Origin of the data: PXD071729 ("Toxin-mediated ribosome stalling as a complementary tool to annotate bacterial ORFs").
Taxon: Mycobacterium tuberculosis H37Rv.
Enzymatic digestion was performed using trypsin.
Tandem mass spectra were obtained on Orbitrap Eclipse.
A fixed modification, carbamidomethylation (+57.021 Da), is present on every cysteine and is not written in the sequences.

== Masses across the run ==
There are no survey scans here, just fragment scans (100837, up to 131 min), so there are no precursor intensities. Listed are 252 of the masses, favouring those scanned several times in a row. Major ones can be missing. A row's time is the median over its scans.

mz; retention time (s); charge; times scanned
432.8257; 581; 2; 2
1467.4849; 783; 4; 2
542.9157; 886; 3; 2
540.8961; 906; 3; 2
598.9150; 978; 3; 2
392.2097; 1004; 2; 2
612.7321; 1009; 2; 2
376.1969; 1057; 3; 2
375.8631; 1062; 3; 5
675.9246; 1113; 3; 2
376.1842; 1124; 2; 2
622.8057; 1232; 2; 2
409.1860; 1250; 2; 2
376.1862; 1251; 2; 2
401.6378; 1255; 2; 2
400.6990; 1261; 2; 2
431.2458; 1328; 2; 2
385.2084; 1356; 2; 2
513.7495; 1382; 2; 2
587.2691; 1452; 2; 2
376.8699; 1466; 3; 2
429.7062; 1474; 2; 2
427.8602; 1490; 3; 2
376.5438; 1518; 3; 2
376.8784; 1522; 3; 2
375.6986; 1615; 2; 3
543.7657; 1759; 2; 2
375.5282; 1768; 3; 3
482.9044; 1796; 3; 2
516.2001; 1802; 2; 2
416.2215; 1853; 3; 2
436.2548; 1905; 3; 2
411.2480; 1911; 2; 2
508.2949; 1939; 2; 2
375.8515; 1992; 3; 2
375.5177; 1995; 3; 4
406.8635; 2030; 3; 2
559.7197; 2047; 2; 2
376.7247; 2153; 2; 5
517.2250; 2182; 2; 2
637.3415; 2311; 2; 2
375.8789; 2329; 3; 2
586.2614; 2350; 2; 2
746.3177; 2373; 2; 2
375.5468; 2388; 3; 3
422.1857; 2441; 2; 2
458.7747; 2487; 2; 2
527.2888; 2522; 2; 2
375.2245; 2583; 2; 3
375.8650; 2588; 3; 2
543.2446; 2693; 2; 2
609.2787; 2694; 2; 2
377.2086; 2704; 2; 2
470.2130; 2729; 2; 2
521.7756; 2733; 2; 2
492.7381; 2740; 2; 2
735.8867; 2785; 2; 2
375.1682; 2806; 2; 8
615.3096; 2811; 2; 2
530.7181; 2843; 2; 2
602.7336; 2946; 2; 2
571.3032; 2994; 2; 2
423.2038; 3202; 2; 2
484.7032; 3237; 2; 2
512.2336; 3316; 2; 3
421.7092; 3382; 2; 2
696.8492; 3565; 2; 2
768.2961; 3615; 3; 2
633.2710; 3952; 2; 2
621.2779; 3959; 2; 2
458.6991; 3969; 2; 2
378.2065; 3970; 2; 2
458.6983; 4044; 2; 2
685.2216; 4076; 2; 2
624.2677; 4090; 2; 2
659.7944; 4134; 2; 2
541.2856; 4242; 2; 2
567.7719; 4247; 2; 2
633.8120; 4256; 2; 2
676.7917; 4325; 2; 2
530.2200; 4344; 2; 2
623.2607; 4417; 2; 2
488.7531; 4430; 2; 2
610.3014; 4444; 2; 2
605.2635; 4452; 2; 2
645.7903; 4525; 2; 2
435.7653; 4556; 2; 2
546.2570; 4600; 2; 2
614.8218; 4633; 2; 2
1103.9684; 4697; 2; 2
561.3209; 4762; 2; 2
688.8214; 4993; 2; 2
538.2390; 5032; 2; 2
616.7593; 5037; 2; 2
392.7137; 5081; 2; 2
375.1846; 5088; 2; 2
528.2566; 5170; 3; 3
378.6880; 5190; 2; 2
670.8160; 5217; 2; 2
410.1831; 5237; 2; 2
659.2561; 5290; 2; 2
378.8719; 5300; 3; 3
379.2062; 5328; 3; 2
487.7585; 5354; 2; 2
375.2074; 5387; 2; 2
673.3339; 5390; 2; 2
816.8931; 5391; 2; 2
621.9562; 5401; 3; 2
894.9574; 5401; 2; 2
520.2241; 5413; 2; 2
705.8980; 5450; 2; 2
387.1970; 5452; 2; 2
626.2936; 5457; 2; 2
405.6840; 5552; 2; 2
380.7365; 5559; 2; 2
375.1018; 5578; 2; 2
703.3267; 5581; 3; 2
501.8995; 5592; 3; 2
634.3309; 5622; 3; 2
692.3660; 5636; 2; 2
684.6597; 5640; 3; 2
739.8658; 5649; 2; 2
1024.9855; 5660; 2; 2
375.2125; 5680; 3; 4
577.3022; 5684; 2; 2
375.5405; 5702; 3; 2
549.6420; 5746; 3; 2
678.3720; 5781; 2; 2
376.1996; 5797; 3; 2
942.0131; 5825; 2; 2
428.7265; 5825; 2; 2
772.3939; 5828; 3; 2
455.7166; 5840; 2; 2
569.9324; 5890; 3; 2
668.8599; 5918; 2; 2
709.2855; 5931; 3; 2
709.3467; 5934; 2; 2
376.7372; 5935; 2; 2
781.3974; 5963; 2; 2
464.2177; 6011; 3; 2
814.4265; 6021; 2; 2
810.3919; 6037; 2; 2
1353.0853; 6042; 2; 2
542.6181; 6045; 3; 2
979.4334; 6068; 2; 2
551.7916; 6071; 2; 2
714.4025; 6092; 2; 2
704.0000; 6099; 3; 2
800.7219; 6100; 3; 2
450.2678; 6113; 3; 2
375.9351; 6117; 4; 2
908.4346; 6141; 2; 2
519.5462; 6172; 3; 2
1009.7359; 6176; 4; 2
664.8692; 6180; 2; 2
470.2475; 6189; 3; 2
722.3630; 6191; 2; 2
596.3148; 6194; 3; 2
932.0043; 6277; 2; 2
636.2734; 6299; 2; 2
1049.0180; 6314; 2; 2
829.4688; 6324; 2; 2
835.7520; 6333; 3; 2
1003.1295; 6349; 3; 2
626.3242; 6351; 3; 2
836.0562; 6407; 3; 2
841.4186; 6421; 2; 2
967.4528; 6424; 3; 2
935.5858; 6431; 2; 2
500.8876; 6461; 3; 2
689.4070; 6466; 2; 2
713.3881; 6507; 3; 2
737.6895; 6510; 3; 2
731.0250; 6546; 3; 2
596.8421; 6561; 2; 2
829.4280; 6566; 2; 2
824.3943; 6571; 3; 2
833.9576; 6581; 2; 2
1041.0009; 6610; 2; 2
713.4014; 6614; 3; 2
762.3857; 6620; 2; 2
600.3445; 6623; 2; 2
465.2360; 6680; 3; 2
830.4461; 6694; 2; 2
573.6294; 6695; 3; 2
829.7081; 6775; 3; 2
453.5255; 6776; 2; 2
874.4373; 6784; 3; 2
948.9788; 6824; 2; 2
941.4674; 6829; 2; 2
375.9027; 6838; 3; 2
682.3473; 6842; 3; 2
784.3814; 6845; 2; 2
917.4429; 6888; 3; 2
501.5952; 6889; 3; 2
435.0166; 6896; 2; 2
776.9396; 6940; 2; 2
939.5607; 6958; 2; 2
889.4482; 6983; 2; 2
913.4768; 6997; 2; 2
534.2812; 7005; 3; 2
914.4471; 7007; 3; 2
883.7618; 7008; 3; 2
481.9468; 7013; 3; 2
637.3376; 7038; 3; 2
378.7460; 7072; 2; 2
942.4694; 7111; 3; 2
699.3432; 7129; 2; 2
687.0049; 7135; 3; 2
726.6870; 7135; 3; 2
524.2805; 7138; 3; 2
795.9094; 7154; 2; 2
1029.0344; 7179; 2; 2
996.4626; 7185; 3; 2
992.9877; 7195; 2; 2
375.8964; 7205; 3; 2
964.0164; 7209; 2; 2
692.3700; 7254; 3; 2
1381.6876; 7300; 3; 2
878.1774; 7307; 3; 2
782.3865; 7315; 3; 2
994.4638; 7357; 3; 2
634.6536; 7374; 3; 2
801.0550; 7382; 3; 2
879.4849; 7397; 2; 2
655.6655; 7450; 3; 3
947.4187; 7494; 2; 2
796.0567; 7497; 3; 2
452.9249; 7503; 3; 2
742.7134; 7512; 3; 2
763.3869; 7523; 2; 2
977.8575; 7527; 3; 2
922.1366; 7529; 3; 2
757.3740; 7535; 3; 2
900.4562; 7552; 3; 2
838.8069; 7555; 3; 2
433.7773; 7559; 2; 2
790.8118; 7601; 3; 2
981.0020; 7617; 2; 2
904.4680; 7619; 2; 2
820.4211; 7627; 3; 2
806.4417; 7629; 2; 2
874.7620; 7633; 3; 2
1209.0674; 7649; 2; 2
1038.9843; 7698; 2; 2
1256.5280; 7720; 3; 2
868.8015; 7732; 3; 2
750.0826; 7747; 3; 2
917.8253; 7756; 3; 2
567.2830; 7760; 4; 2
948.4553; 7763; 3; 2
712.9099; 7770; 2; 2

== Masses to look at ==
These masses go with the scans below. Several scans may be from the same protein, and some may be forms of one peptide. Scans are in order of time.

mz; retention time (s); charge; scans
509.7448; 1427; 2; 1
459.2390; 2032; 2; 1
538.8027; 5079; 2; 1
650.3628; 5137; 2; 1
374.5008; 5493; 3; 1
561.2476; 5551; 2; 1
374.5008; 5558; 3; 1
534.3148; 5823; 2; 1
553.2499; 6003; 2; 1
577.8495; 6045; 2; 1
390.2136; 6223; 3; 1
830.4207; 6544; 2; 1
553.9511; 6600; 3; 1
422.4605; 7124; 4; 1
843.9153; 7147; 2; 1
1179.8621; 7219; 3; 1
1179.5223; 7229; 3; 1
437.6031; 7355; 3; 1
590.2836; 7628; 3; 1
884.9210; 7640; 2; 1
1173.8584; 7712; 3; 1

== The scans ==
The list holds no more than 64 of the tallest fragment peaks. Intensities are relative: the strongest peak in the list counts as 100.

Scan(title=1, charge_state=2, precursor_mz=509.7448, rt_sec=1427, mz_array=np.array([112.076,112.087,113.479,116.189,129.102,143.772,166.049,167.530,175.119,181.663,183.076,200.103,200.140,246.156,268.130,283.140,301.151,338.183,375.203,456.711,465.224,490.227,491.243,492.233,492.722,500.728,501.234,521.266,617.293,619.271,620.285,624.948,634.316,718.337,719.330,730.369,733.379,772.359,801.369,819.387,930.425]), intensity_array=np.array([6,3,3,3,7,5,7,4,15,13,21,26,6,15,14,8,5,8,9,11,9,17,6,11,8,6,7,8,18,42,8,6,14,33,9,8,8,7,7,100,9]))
Ion assignments:
y1 +R: 175.119
y2 +A: 246.156
y3 +E: 375.203
y4 +D: 490.227
y5 +E: 619.271
y6 +V: 718.337
y7 +T: 819.387
b2 +AQ: 200.103
b3 +T: 301.151
y7-H2O: 801.369
y8-NH3: 930.425
y8-H2O^2: 465.224
b2-NH3: 183.076
b3-H2O: 283.140
p-NH3^2: 501.234
Imm-R-NH3: 112.087
Top hit: AQTVEDEAR
Reliability: almost certain
Protein: ESAT-6-like protein EsxK (esxK, P9WNJ7) (or a close relative)

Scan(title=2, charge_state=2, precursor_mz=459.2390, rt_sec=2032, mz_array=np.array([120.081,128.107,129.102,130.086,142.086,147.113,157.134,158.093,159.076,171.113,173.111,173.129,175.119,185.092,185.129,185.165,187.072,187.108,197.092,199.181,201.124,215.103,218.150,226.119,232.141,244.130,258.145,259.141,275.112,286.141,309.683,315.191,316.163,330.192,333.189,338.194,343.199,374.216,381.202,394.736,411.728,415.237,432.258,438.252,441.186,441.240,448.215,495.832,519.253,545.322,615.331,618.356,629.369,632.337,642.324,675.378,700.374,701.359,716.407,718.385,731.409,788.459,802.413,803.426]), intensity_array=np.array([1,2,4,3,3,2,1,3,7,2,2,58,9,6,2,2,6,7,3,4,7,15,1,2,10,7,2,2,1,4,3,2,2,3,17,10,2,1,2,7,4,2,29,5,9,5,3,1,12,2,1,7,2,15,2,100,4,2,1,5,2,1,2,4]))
Ion assignments:
y1 +R: 175.119
y2 +G: 232.141
y4 +TD: 448.215
y5 +A: 519.253
y6 +L: 632.337
y7 +V: 731.409
b2 +DA: 187.072
b3 +V: 286.141
y1-NH3: 158.093
a2: 159.076
a3: 258.145
Top hit: DAVLATDGR
Reliability: more likely than not
Other contenders: DAVLADTGR - less likely
These differ by one swap of neighbours.
Protein: Probable cytoplasmic peptidase PepQ (pepQ, I6YDN6), if the peptide is right

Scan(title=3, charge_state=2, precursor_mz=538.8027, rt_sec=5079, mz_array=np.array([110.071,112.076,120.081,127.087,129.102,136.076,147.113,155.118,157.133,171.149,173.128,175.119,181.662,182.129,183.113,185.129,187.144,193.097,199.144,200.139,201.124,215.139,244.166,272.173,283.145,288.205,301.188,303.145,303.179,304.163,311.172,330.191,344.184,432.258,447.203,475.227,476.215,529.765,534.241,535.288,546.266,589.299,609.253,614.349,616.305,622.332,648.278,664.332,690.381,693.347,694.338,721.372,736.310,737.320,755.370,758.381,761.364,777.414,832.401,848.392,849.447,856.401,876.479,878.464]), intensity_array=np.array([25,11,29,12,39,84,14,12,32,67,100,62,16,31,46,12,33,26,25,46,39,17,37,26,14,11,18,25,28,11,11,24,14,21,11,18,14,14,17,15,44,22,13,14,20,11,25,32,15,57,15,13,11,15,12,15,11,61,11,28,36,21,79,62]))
Ion assignments:
y1 +K: 147.113
y2 +P: 244.166
y4 +YQ: 535.288
y5 +E: 664.332
y6 +L: 777.414
y7 +T: 878.464
b2 +VV: 199.144
y1-H2O: 129.102
a2: 171.149
int TLE: 344.184
Imm-Y: 136.076
Top hit: VVTLEYQPK
Reliability: almost certain
Protein: Catechol O-methyltransferase (Rv0187, O07431)

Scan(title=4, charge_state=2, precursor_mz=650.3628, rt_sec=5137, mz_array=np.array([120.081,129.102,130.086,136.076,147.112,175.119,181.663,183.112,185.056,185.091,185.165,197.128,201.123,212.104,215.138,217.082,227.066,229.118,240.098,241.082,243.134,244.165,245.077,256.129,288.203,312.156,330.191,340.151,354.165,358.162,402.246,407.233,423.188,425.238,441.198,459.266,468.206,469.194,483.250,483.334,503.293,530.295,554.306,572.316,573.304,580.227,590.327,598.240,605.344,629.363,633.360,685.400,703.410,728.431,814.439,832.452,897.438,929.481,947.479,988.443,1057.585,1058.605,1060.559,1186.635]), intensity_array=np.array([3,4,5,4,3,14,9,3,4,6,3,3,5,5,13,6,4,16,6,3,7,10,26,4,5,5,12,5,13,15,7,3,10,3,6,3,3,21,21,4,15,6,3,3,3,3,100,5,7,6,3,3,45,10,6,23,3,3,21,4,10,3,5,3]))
Ion assignments:
y1 +K: 147.112
y2 +P: 244.165
y6: 530.295
y7 +V: 629.363
y8 +V: 728.431
y11 +DTL: 1057.585
y12 +E: 1186.635
b2 +IE: 243.134
b3 +D: 358.162
y1-H2O: 129.102
y1-NH3: 130.086
b3-H2O: 340.151
b4-H2O: 441.198
a2: 215.138
Top hit: IEDTLVVAGGTPK
Reliability: almost certain
Protein: Probable cytoplasmic peptidase PepQ (pepQ, I6YDN6)

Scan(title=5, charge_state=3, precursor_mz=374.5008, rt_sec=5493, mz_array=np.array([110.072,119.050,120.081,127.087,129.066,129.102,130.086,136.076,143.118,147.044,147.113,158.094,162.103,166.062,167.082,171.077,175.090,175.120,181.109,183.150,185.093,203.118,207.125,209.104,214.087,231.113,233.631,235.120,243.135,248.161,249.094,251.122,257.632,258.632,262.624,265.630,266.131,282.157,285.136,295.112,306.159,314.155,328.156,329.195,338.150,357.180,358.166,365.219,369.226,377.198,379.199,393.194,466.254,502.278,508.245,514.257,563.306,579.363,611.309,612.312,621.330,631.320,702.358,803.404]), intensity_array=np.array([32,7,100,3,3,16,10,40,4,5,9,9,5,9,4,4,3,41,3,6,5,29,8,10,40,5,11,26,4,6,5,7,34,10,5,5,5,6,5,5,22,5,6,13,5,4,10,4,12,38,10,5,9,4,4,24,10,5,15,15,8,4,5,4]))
Ion assignments:
y1 +R: 175.120
y2 +M: 306.159
y3 +A: 377.198
y4 +H: 514.257
y4^2: 257.632
y5 +P: 611.309
b2 +FM[Oxidation]: 295.112
y1-NH3: 158.094
b2-CH4SO: 231.113
int HA-CO: 181.109
int PH-CO: 207.125
int HA: 209.104
int PH: 235.120
Imm-H: 110.072
Imm-F: 120.081
Top hit: FM[Oxidation]TDPHAMR
Reliability: almost certain
Protein: ESAT-6-like protein EsxK (esxK, P9WNJ7) (or a close relative)

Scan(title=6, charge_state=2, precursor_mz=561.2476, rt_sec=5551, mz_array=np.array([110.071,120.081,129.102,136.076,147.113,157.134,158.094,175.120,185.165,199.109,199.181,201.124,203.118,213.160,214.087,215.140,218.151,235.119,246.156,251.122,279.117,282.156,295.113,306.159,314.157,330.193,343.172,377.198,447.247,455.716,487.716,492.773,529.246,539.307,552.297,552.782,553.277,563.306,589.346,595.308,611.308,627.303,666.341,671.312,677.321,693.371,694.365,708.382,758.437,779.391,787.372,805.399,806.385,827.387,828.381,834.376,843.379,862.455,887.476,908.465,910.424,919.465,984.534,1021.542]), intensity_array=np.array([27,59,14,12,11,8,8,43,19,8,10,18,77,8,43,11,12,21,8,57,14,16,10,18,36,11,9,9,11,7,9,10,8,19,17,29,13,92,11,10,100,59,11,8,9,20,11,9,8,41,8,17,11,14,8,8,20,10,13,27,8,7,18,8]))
The same neutral mass as scan 5, in a different charge state. Recurring here: that scan's b2, y1, y2, y3 and y5.
Ion assignments:
y1 +R: 175.120
y2 +M: 306.159
y3 +A: 377.198
y5 +PH: 611.308
y7 +TD: 827.387
y8^2 +M[Oxidation]: 487.716
b2 +FM[Oxidation]: 295.113
y1-NH3: 158.094
y8-CH4SO: 910.424
y8-CH4SO^2: 455.716
p-CH4SO^2: 529.246
Imm-H: 110.071
Imm-F: 120.081
Top hit: FM[Oxidation]TDPHAMR
Reliability: highly likely
Other contenders: FMTDPHAM[Oxidation]R - less likely
The site of the modification is ambiguous.
Protein: ESAT-6-like protein EsxK (esxK, P9WNJ7) (or a close relative)

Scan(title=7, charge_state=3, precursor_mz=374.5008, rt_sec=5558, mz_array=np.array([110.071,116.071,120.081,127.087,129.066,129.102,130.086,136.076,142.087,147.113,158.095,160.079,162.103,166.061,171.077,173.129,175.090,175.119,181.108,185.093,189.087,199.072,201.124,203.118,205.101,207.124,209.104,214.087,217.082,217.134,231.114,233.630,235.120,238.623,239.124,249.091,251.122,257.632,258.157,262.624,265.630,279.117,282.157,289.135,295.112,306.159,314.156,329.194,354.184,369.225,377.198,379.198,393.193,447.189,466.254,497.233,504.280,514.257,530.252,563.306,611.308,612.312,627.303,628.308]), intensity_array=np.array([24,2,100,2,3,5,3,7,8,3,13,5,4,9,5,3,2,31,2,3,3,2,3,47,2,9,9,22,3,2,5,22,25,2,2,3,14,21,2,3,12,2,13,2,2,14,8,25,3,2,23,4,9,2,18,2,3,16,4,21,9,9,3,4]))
Same precursor as scan 5. Recurring here: that scan's b2, y1, y2, y3, y4, y4^2 and y5.
Ion assignments:
y1 +R: 175.119
y2 +M: 306.159
y3 +A: 377.198
y4 +H: 514.257
y4^2: 257.632
y5 +P: 611.308
b2 +FM[Oxidation]: 295.112
y1-NH3: 158.095
y2-NH3: 289.135
y4-NH3: 497.233
b2-CH4SO: 231.114
b4-CH4SO: 447.189
Imm-H: 110.071
Imm-F: 120.081
Top hit: FM[Oxidation]TDPHAMR
Reliability: highly likely
Other contenders: FMTDPHAM[Oxidation]R - less likely
The site of the modification is ambiguous.
Protein: ESAT-6-like protein EsxK (esxK, P9WNJ7) (or a close relative)

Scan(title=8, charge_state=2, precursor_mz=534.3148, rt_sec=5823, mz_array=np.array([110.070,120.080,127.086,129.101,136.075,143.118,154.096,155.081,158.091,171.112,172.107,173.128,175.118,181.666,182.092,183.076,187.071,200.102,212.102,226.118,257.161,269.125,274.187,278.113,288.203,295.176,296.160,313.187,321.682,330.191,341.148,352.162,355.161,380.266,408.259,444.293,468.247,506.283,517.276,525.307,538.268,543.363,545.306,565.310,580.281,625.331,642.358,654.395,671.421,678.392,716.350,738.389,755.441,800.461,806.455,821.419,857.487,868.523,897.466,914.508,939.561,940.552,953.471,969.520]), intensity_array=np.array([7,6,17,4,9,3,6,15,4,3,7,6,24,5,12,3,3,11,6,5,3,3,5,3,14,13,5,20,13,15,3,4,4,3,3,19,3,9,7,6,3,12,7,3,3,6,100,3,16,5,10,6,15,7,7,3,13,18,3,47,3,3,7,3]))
Ion assignments:
y1 +R: 175.118
y2 +L: 288.203
y5 +GAE: 545.306
y6 +P: 642.358
y6^2: 321.682
y7 +L: 755.441
y8 +L: 868.523
y9 +A: 939.561
b2 +QA: 200.102
b3 +L: 313.187
y1-NH3: 158.091
y6-NH3: 625.331
b2-H2O: 182.092
b2-NH3: 183.076
b3-H2O: 295.176
b3-NH3: 296.160
b4-H2O: 408.259
a2: 172.107
p-H2O^2: 525.307
int PG-CO: 127.086
int PG: 155.081
int PGA: 226.118
int PGAE: 355.161
int PGAEL: 468.247
Top hit: QALLPGAELR
Reliability: almost certain
Protein: Probable cytoplasmic peptidase PepQ (pepQ, I6YDN6)
Probable second peptide in the scan: VYQINYLR/2 at m/z 534.80, with y4 565.310, y5 678.392, y6 806.455, y7 969.520

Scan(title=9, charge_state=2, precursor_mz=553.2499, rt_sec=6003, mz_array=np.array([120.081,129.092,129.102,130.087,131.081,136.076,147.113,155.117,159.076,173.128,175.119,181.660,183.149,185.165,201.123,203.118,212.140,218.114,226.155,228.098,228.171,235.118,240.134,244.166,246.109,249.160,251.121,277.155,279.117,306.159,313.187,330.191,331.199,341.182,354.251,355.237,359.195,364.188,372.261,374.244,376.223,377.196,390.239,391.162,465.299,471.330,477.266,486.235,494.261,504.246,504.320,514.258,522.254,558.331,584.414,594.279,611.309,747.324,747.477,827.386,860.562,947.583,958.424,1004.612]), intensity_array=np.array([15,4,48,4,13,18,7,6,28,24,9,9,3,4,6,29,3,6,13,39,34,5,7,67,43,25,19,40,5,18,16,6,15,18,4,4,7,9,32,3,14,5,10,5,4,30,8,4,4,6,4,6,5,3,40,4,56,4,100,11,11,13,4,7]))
Compared with scan 5, the neutral mass is about 16.00 Da lighter. Shared peaks include scan 5's y1, y2, y3, y4 and y5. Moved by the same mass: scan 5's b2 to 279.117.
Ion assignments:
y1 +R: 175.119
y2 +M: 306.159
y3 +A: 377.196
y4 +H: 514.258
y5 +P: 611.309
y7 +TD: 827.386
y8 +M: 958.424
b2 +FM: 279.117
y5-NH3: 594.279
a2: 251.121
Imm-F: 120.081
Top hit: FMTDPHAMR
Reliability: highly likely
Protein: ESAT-6-like protein EsxK (esxK, P9WNJ7) (or a close relative)
Probable second peptide in the scan: TGSIYIVKPK/2 at m/z 553.33, with y1 147.113, b2 159.076, y2 244.166, b3 246.109, b4 359.195, y3 372.261, y4 471.330, b5 522.254, y5 584.414, y6 747.477, y7 860.562, y9 1004.612

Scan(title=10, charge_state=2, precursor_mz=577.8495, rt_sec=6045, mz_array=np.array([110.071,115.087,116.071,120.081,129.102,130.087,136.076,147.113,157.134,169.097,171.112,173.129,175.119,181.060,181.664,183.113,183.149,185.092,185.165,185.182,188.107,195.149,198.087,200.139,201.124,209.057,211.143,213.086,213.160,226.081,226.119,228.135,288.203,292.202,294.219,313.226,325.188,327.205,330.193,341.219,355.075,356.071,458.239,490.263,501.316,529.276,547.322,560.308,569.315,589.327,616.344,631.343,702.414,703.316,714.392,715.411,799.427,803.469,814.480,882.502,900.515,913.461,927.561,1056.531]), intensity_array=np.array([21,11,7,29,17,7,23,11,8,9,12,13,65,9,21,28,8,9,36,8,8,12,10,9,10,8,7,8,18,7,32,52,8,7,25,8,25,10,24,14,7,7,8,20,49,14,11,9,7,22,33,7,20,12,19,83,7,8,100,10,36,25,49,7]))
Ion assignments:
y1 +R: 175.119
y2 +I: 288.203
y4 +NV: 501.316
y5 +D: 616.344
y6 +V: 715.411
y7 +V: 814.480
y8 +I: 927.561
b3 +GAV: 228.135
b4 +I: 341.219
a3: 200.139
a4: 313.226
int NVI: 327.205
Top hit: GAVIVVDNVIR
Reliability: almost certain
Protein: Catechol O-methyltransferase (Rv0187, O07431)

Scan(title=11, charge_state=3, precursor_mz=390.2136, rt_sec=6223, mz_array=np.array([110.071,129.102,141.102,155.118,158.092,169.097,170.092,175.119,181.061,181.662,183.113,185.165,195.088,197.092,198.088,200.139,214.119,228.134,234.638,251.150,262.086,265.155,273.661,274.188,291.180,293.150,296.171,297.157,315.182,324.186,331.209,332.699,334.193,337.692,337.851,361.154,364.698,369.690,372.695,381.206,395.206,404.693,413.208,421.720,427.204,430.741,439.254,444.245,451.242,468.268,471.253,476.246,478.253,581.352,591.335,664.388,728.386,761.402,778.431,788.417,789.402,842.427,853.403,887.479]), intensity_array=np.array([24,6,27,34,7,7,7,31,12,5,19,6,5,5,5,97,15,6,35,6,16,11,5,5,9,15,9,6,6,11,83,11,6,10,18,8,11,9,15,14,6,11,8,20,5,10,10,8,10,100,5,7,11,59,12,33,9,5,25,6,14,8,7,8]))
Ion assignments:
y1 +R: 175.119
y2 +V: 274.188
y3 +G: 331.209
y4 +H: 468.268
y4^2: 234.638
y5 +L: 581.352
y5^2: 291.180
y6 +M[Oxidation]: 728.386
y6^2: 364.698
y7 +N: 842.427
y7^2: 421.720
y8^2 +V: 471.253
b2 +NI: 228.134
y1-NH3: 158.092
y4-NH3: 451.242
y6-CH4SO: 664.388
y6-CH4SO^2: 332.699
y7-CH4SO: 778.431
y7-NH3^2: 413.208
y8-CH4SO^2: 439.254
a2: 200.139
int HG: 195.088
int VN: 214.119
int LH: 251.150
int NM[Oxidation]: 262.086
int VNM[Oxidation]: 361.154
Imm-H: 110.071
Top hit: NIVNM[Oxidation]LHGVR
Reliability: almost certain
Protein: ESAT-6-like protein EsxK (esxK, P9WNJ7) (or a close relative)

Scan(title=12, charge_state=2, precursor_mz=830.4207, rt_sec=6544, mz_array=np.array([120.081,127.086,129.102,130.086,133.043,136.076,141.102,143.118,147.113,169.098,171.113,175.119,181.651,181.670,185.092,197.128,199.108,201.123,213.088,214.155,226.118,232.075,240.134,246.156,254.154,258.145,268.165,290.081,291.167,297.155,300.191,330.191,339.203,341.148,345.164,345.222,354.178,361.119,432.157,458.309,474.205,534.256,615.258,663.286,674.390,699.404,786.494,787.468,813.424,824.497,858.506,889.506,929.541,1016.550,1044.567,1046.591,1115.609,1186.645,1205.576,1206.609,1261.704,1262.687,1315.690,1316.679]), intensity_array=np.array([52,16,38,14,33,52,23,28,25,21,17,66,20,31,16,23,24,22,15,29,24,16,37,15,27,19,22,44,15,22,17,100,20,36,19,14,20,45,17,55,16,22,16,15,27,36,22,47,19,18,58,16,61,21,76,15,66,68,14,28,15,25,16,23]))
Ion assignments:
y1 +R: 175.119
y2 +A: 246.156
y3 +V: 345.222
y4 +L: 458.309
y6 +TD: 674.390
y7 +L: 787.468
y8 +A: 858.506
y9 +A: 929.541
y10 +D: 1044.567
y11 +A: 1115.609
y12 +A: 1186.645
y13 +E: 1315.690
b3 +LAC: 345.164
b4 +E: 474.205
int ACE: 361.119
int ACEA: 432.157
Imm-C(cam): 133.043
Top hit: LACEAADAALTDLVAR
Reliability: almost certain
Protein: Probable cytoplasmic peptidase PepQ (pepQ, I6YDN6)

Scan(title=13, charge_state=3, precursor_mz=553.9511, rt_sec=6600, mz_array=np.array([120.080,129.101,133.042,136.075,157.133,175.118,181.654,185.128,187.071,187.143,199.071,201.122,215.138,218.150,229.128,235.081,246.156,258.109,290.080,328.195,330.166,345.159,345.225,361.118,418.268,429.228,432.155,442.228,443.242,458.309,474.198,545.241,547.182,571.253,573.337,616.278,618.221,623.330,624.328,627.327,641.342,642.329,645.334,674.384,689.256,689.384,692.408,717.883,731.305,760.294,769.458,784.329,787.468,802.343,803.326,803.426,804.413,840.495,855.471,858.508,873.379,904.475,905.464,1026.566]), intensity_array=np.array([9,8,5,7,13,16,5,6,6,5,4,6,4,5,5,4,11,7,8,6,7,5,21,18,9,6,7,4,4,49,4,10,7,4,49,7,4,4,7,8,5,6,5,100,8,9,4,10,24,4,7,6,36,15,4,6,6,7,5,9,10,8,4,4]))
The same neutral mass as scan 12, at another charge. Recurring here: scan 12's b4, y1, y2, y3, y4, y6, y7 and y8.
Ion assignments:
y1 +R: 175.118
y2 +A: 246.156
y3 +V: 345.225
y4 +L: 458.309
y5 +D: 573.337
y6 +T: 674.384
y7 +L: 787.468
y8 +A: 858.508
b2 +LA: 185.128
b3 +C: 345.159
b4 +E: 474.198
b5 +A: 545.241
b6 +A: 616.278
b7 +D: 731.305
b8 +A: 802.343
b9 +A: 873.379
y2-NH3: 229.128
y3-NH3: 328.195
y7-H2O: 769.458
y8-H2O: 840.495
y10-H2O: 1026.566
b8-H2O: 784.329
a2: 157.133
int AD: 187.071
int LT-CO: 187.143
int LT: 215.138
int AAD: 258.109
int CE: 290.080
int LTD: 330.166
int ACE: 361.118
int ACEA: 432.155
Imm-C(cam): 133.042
Top hit: LACEAADAALTDLVAR
Reliability: almost certain
Protein: Probable cytoplasmic peptidase PepQ (pepQ, I6YDN6)
Probable second peptide in the scan: KWGAPTITNDGVSIAK/3 at m/z 553.30, with y2 218.150, y4 418.268, b4 443.242, b6 641.342, y7 689.384, y8 803.426, b8 855.471, y9 904.475

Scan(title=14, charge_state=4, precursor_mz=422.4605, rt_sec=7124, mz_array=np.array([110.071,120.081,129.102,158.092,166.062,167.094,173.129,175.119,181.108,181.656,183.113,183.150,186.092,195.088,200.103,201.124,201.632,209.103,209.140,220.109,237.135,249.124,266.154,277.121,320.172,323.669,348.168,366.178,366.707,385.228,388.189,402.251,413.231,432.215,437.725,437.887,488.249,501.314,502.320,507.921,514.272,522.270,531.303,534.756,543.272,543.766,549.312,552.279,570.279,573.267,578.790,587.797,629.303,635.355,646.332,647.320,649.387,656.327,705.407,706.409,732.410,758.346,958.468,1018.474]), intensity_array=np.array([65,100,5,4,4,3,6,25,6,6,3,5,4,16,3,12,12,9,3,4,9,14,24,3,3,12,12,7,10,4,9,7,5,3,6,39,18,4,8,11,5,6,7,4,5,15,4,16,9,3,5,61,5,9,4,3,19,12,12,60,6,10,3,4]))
Ion assignments:
y1 +R: 175.119
y3^2 +AR: 201.632
y4 +E: 531.303
y4^2: 266.154
y5 +D: 646.332
y5^2: 323.669
y6^2 +E: 388.189
y7^2 +V: 437.725
y8^2 +T: 488.249
y9^2 +Q: 552.279
y10^2 +A: 587.797
y11^2 +H: 656.327
y11^3: 437.887
b2 +FE: 277.121
y1-NH3: 158.092
y4-NH3: 514.272
y5-NH3: 629.303
y6-NH3: 758.346
y8-NH3: 958.468
y9-H2O^2: 543.272
y9-NH3^2: 543.766
y10-H2O^2: 578.790
y11-H2O^2: 647.320
a2: 249.124
int TV-CO: 173.129
int HA-CO: 181.108
int TV-H2O: 183.113
int AQ: 200.103
int TV: 201.124
int HA: 209.103
int VH-CO: 209.140
int VH: 237.135
int EVH-H2O: 348.168
int EVH: 366.178
Imm-H: 110.071
Imm-F: 120.081
Top hit: FEVHAQTVEDEARR
Reliability: almost certain
Protein: ESAT-6-like protein EsxK (esxK, P9WNJ7) (or a close relative)

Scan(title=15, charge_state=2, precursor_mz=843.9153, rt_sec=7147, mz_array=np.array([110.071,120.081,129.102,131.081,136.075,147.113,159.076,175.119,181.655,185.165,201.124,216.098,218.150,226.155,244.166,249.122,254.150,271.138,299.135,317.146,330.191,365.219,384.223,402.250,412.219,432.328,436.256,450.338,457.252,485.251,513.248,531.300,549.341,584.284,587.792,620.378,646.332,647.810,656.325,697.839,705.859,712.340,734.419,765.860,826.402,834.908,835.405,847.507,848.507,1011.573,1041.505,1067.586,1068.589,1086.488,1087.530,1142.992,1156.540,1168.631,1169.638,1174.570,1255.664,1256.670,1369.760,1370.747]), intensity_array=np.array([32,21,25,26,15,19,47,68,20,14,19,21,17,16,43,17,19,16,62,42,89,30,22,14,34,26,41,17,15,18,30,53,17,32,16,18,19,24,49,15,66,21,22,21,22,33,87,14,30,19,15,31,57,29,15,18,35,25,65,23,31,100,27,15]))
Same neutral mass as scan 14, at another charge and at about the same time. Shared peaks include that scan's y1, y4, y5, y10^2 and y11^2.
Ion assignments:
y1 +R: 175.119
y3 +AR: 402.250
y4 +E: 531.300
y5 +D: 646.332
y10: 1174.570
y10^2: 587.792
y11^2 +H: 656.325
y12^2 +V: 705.859
b4: 513.248
b5 +A: 584.284
b6 +Q: 712.340
b9 +TVE: 1041.505
b10 +D: 1156.540
y11-NH3^2: 647.810
a2: 249.122
a4: 485.251
p-H2O^2: 834.908
p-NH3^2: 835.405
Imm-H: 110.071
Imm-F: 120.081
Top hit: FEVHAQTVEDEARR
Reliability: almost certain
Protein: ESAT-6-like protein EsxK (esxK, P9WNJ7) (or a close relative)
Probable second peptide in the scan: SAGTLSTGYLNALAFAK/2 at m/z 842.95, with y1 147.113, b2 159.076, b3 216.098, y2 218.150, b4 317.146, y3 365.219, y4 436.256, y5 549.341, y6 620.378, y7 734.419, y8 847.507, y10 1067.586, y11 1168.631, y12 1255.664

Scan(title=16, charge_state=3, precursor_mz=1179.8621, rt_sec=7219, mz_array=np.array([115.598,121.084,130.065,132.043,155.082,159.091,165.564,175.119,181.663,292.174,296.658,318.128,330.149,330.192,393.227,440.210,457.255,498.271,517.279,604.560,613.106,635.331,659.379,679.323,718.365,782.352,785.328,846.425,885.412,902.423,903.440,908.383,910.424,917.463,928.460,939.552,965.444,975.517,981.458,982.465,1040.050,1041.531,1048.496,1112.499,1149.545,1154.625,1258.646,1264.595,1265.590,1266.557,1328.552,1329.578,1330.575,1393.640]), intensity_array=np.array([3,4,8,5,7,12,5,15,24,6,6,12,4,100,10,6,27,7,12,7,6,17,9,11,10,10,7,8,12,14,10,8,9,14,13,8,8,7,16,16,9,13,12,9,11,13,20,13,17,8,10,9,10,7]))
Ion assignments:
y1 +R: 175.119
y3 +AF: 393.227
y5 +NQ: 635.331
y6 +M[Oxidation]: 782.352
y7 +Q: 910.424
y8 +A: 981.458
y9 +M: 1112.499
y11 +DT: 1328.552
b2 +MW: 318.128
b8: 902.423
y6-CH4SO: 718.365
y7-CH4SO: 846.425
y8-CH4SO: 917.463
y9-CH4SO: 1048.496
y10-CH4SO: 1149.545
Imm-W: 159.091
y8 M+1: 982.465
Top hit: MWASAQNISGAGWSGMAEATSLDTMAQM[Oxidation]NQAFR as its M+2 isotope
Reliability: highly likely
Protein: ESAT-6-like protein EsxK (esxK, P9WNJ7) (or a close relative)

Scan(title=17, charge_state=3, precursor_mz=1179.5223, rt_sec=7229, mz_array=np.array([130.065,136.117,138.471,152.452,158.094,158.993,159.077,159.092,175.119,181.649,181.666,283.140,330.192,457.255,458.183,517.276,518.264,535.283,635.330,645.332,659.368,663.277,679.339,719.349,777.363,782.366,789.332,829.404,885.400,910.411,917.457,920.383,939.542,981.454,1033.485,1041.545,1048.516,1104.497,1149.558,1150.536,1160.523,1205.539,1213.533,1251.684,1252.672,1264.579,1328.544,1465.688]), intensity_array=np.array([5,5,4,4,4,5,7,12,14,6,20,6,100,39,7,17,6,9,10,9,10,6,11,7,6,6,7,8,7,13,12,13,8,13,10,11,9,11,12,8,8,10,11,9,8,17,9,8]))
Ion assignments:
y1 +R: 175.119
y5: 635.330
y6 +M[Oxidation]: 782.366
y7 +Q: 910.411
y8 +A: 981.454
y10 +TM: 1213.533
b7: 789.332
y1-NH3: 158.094
y8-CH4SO: 917.457
b4-H2O: 458.183
b8-NH3: 885.400
Imm-W: 159.092
Top hit: MWASAQNISGAGWSGMAEATSLDTMAQM[Oxidation]NQAFR as its M+1 isotope
Reliability: about even
Protein: ESAT-6-like protein EsxK (esxK, P9WNJ7) (or a close relative), if the peptide is right

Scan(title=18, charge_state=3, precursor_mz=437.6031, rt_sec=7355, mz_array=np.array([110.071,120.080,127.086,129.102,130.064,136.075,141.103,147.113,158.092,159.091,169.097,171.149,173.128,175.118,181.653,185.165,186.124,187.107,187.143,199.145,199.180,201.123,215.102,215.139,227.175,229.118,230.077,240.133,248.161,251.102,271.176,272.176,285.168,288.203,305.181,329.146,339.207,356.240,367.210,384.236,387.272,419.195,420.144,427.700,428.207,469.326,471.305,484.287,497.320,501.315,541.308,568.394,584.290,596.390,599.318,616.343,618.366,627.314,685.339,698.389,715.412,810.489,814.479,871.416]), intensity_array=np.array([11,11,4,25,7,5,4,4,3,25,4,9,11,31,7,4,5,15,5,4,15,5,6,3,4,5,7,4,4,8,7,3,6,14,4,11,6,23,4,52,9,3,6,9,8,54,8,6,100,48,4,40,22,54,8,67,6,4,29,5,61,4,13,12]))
Compared with scan 10, the neutral mass is about 156.10 Da heavier. Recurring here: scan 10's y1, y2, y4, y5, y6 and y7. Moved by the same mass: that scan's b3 to 384.236 (b4 here), b4 to 497.320 (b5 here).
Ion assignments:
y1 +R: 175.118
y2 +I: 288.203
y3 +V: 387.272
y4 +N: 501.315
y5 +D: 616.343
y6 +V: 715.412
y7 +V: 814.479
b3 +RGA: 285.168
b4 +V: 384.236
b5 +I: 497.320
b6 +V: 596.390
b8 +VD: 810.489
y1-NH3: 158.092
y2-NH3: 271.176
y4-NH3: 484.287
y5-NH3: 599.318
y6-NH3: 698.389
b4-NH3: 367.210
a4: 356.240
a5: 469.326
a6: 568.394
int VV-CO: 171.149
int VD-CO: 187.107
int VV: 199.145
int VD: 215.102
int DN: 230.077
int VDN: 329.146
Top hit: RGAVIVVDNVIR
Reliability: almost certain
Protein: Catechol O-methyltransferase (Rv0187, O07431)

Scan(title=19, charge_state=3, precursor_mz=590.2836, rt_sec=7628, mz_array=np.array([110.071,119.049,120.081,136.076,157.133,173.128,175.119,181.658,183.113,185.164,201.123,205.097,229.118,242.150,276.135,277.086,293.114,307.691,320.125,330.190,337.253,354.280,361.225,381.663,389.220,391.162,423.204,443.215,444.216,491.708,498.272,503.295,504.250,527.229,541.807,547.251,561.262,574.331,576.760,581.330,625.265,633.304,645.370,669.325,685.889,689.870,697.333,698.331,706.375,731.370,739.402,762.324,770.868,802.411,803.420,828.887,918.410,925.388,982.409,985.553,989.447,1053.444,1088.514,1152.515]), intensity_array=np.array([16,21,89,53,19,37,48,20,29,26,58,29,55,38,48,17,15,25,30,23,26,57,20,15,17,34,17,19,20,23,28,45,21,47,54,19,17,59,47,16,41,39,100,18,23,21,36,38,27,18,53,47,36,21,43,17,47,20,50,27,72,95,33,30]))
Ion assignments:
y1 +R: 175.119
y3 +M[Oxidation]T: 423.204
y5 +SD: 625.265
y6 +H: 762.324
y6^2: 381.663
y7 +Y: 925.388
y8 +G: 982.409
y8^2: 491.708
y9 +A: 1053.444
y9^2: 527.229
y10 +V: 1152.515
y10^2: 576.760
y11^2 +L: 633.304
y13^2 +GA: 697.333
y14^2 +F: 770.868
b2 +ID: 229.118
b5 +FGA: 504.250
y5-CH4SO: 561.262
y8-CH4SO: 918.410
y9-CH4SO: 989.447
y10-CH4SO: 1088.514
a2: 201.123
int GAL: 242.150
int FGA: 276.135
int DFG: 320.125
int FGAL: 389.220
int DFGA: 391.162
Imm-H: 110.071
Imm-F: 120.081
Imm-Y: 136.076
Top hit: IDFGALVAGYHSDM[Oxidation]TR
Reliability: almost certain
Protein: Probable cytoplasmic peptidase PepQ (pepQ, I6YDN6)

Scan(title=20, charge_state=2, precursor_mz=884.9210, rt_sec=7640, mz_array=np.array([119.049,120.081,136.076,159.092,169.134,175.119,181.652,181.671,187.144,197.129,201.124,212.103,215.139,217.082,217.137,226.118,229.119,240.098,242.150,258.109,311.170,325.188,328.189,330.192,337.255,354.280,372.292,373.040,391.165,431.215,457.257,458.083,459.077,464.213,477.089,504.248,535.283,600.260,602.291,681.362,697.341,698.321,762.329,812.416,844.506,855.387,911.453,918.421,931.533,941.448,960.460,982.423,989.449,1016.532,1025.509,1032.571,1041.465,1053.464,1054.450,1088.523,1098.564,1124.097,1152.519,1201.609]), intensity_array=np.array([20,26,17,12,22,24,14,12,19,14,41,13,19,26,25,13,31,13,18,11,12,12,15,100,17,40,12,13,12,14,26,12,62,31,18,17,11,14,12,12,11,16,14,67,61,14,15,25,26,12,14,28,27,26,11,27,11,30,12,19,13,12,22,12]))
The same neutral mass as scan 19, in a different charge state and at about the same time. The peaks in common include that scan's b2, b5, y1, y6, y8, y9, y10 and y13^2.
Ion assignments:
y1 +R: 175.119
y6: 762.329
y8 +GY: 982.423
y9 +A: 1053.464
y10 +V: 1152.519
y13^2 +GAL: 697.341
b2 +ID: 229.119
b5 +FGA: 504.248
y9-CH4SO: 989.449
y10-CH4SO: 1088.523
y11-CH4SO: 1201.609
a2: 201.124
Imm-F: 120.081
Imm-Y: 136.076
Top hit: IDFGALVAGYHSDM[Oxidation]TR
Reliability: highly likely
Protein: Probable cytoplasmic peptidase PepQ (pepQ, I6YDN6)

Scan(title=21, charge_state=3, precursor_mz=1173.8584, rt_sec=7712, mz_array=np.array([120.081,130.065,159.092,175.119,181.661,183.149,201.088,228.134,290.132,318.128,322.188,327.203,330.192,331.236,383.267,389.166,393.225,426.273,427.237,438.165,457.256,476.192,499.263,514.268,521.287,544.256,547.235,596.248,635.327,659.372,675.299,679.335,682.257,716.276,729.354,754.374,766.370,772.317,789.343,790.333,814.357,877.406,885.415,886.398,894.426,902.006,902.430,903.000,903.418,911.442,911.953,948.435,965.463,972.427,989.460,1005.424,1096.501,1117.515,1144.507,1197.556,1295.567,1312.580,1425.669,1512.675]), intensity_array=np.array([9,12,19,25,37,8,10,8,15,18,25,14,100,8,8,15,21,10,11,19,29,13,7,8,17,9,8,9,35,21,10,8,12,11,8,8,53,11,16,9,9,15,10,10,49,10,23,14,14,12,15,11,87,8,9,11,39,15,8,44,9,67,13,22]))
Ion assignments:
y1 +R: 175.119
y2 +F: 322.188
y3 +A: 393.225
y4 +Q: 521.287
y5 +N: 635.327
y6 +M: 766.370
y7 +Q: 894.426
y8 +A: 965.463
y9 +M: 1096.501
y10 +T: 1197.556
y11 +D: 1312.580
y12 +L: 1425.669
b2 +MW: 318.128
b3 +A: 389.166
b4 +S: 476.192
b5 +A: 547.235
b6 +Q: 675.299
b7 +N: 789.343
b8 +I: 902.430
b9 +S: 989.460
b11 +GA: 1117.515
y7-NH3: 877.406
y8-NH3: 948.435
y11-NH3: 1295.567
b7-NH3: 772.317
b9-NH3: 972.427
a2: 290.132
int AE: 201.088
int NI: 228.134
Imm-F: 120.081
Imm-W: 159.092
Top hit: MWASAQNISGAGWSGMAEATSLDTMAQMNQAFR
Reliability: almost certain
Protein: ESAT-6-like protein EsxK (esxK, P9WNJ7) (or a close relative)

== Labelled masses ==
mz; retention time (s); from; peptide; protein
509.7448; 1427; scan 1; AQTVEDEAR; esxK (or a close relative)
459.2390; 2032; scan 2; DAVLATDGR (uncertain); pepQ, if the peptide is right
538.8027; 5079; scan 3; VVTLEYQPK; Rv0187
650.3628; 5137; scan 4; IEDTLVVAGGTPK; pepQ
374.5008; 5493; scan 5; FM[Oxidation]TDPHAMR; esxK (or a close relative)
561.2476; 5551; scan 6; FM[Oxidation]TDPHAMR (site uncertain); esxK (or a close relative)
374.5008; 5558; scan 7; FM[Oxidation]TDPHAMR (site uncertain); esxK (or a close relative)
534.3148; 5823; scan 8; QALLPGAELR; pepQ
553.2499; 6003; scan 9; FMTDPHAMR; esxK (or a close relative)
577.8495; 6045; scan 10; GAVIVVDNVIR; Rv0187
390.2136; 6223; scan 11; NIVNM[Oxidation]LHGVR; esxK (or a close relative)
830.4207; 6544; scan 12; LACEAADAALTDLVAR; pepQ
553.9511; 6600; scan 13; LACEAADAALTDLVAR; pepQ
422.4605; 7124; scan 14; FEVHAQTVEDEARR; esxK (or a close relative)
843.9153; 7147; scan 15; FEVHAQTVEDEARR; esxK (or a close relative)
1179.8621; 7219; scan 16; MWASAQNISGAGWSGMAEATSLDTMAQM[Oxidation]NQAFR as its M+2 isotope; esxK (or a close relative)
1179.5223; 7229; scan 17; MWASAQNISGAGWSGMAEATSLDTMAQM[Oxidation]NQAFR as its M+1 isotope (uncertain); esxK (or a close relative), if the peptide is right
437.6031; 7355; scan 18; RGAVIVVDNVIR; Rv0187
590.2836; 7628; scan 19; IDFGALVAGYHSDM[Oxidation]TR; pepQ
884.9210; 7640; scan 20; IDFGALVAGYHSDM[Oxidation]TR; pepQ
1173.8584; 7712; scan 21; MWASAQNISGAGWSGMAEATSLDTMAQMNQAFR; esxK (or a close relative)

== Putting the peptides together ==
- Scans 1, 5, 6, 7, 9, 11, 14, 15, 16 and 21: 5 peptides of ESAT-6-like protein EsxK (esxK, P9WNJ7). These scans cover residues 5-13 and 19-75 of its 98 residues. Each could also come from a close relative. Scan 17 may belong here too.
- Scans 3, 10 and 18: 3 peptides of Catechol O-methyltransferase (Rv0187, O07431). These scans cover residues 88-96 and 158-169 of its 220 residues.
- Scans 4, 8, 12, 13, 19 and 20: 4 peptides of Probable cytoplasmic peptidase PepQ (pepQ, I6YDN6). These scans cover residues 145-160, 220-235, 262-271 and 338-350 of its 372 residues. Scan 2 may belong here too.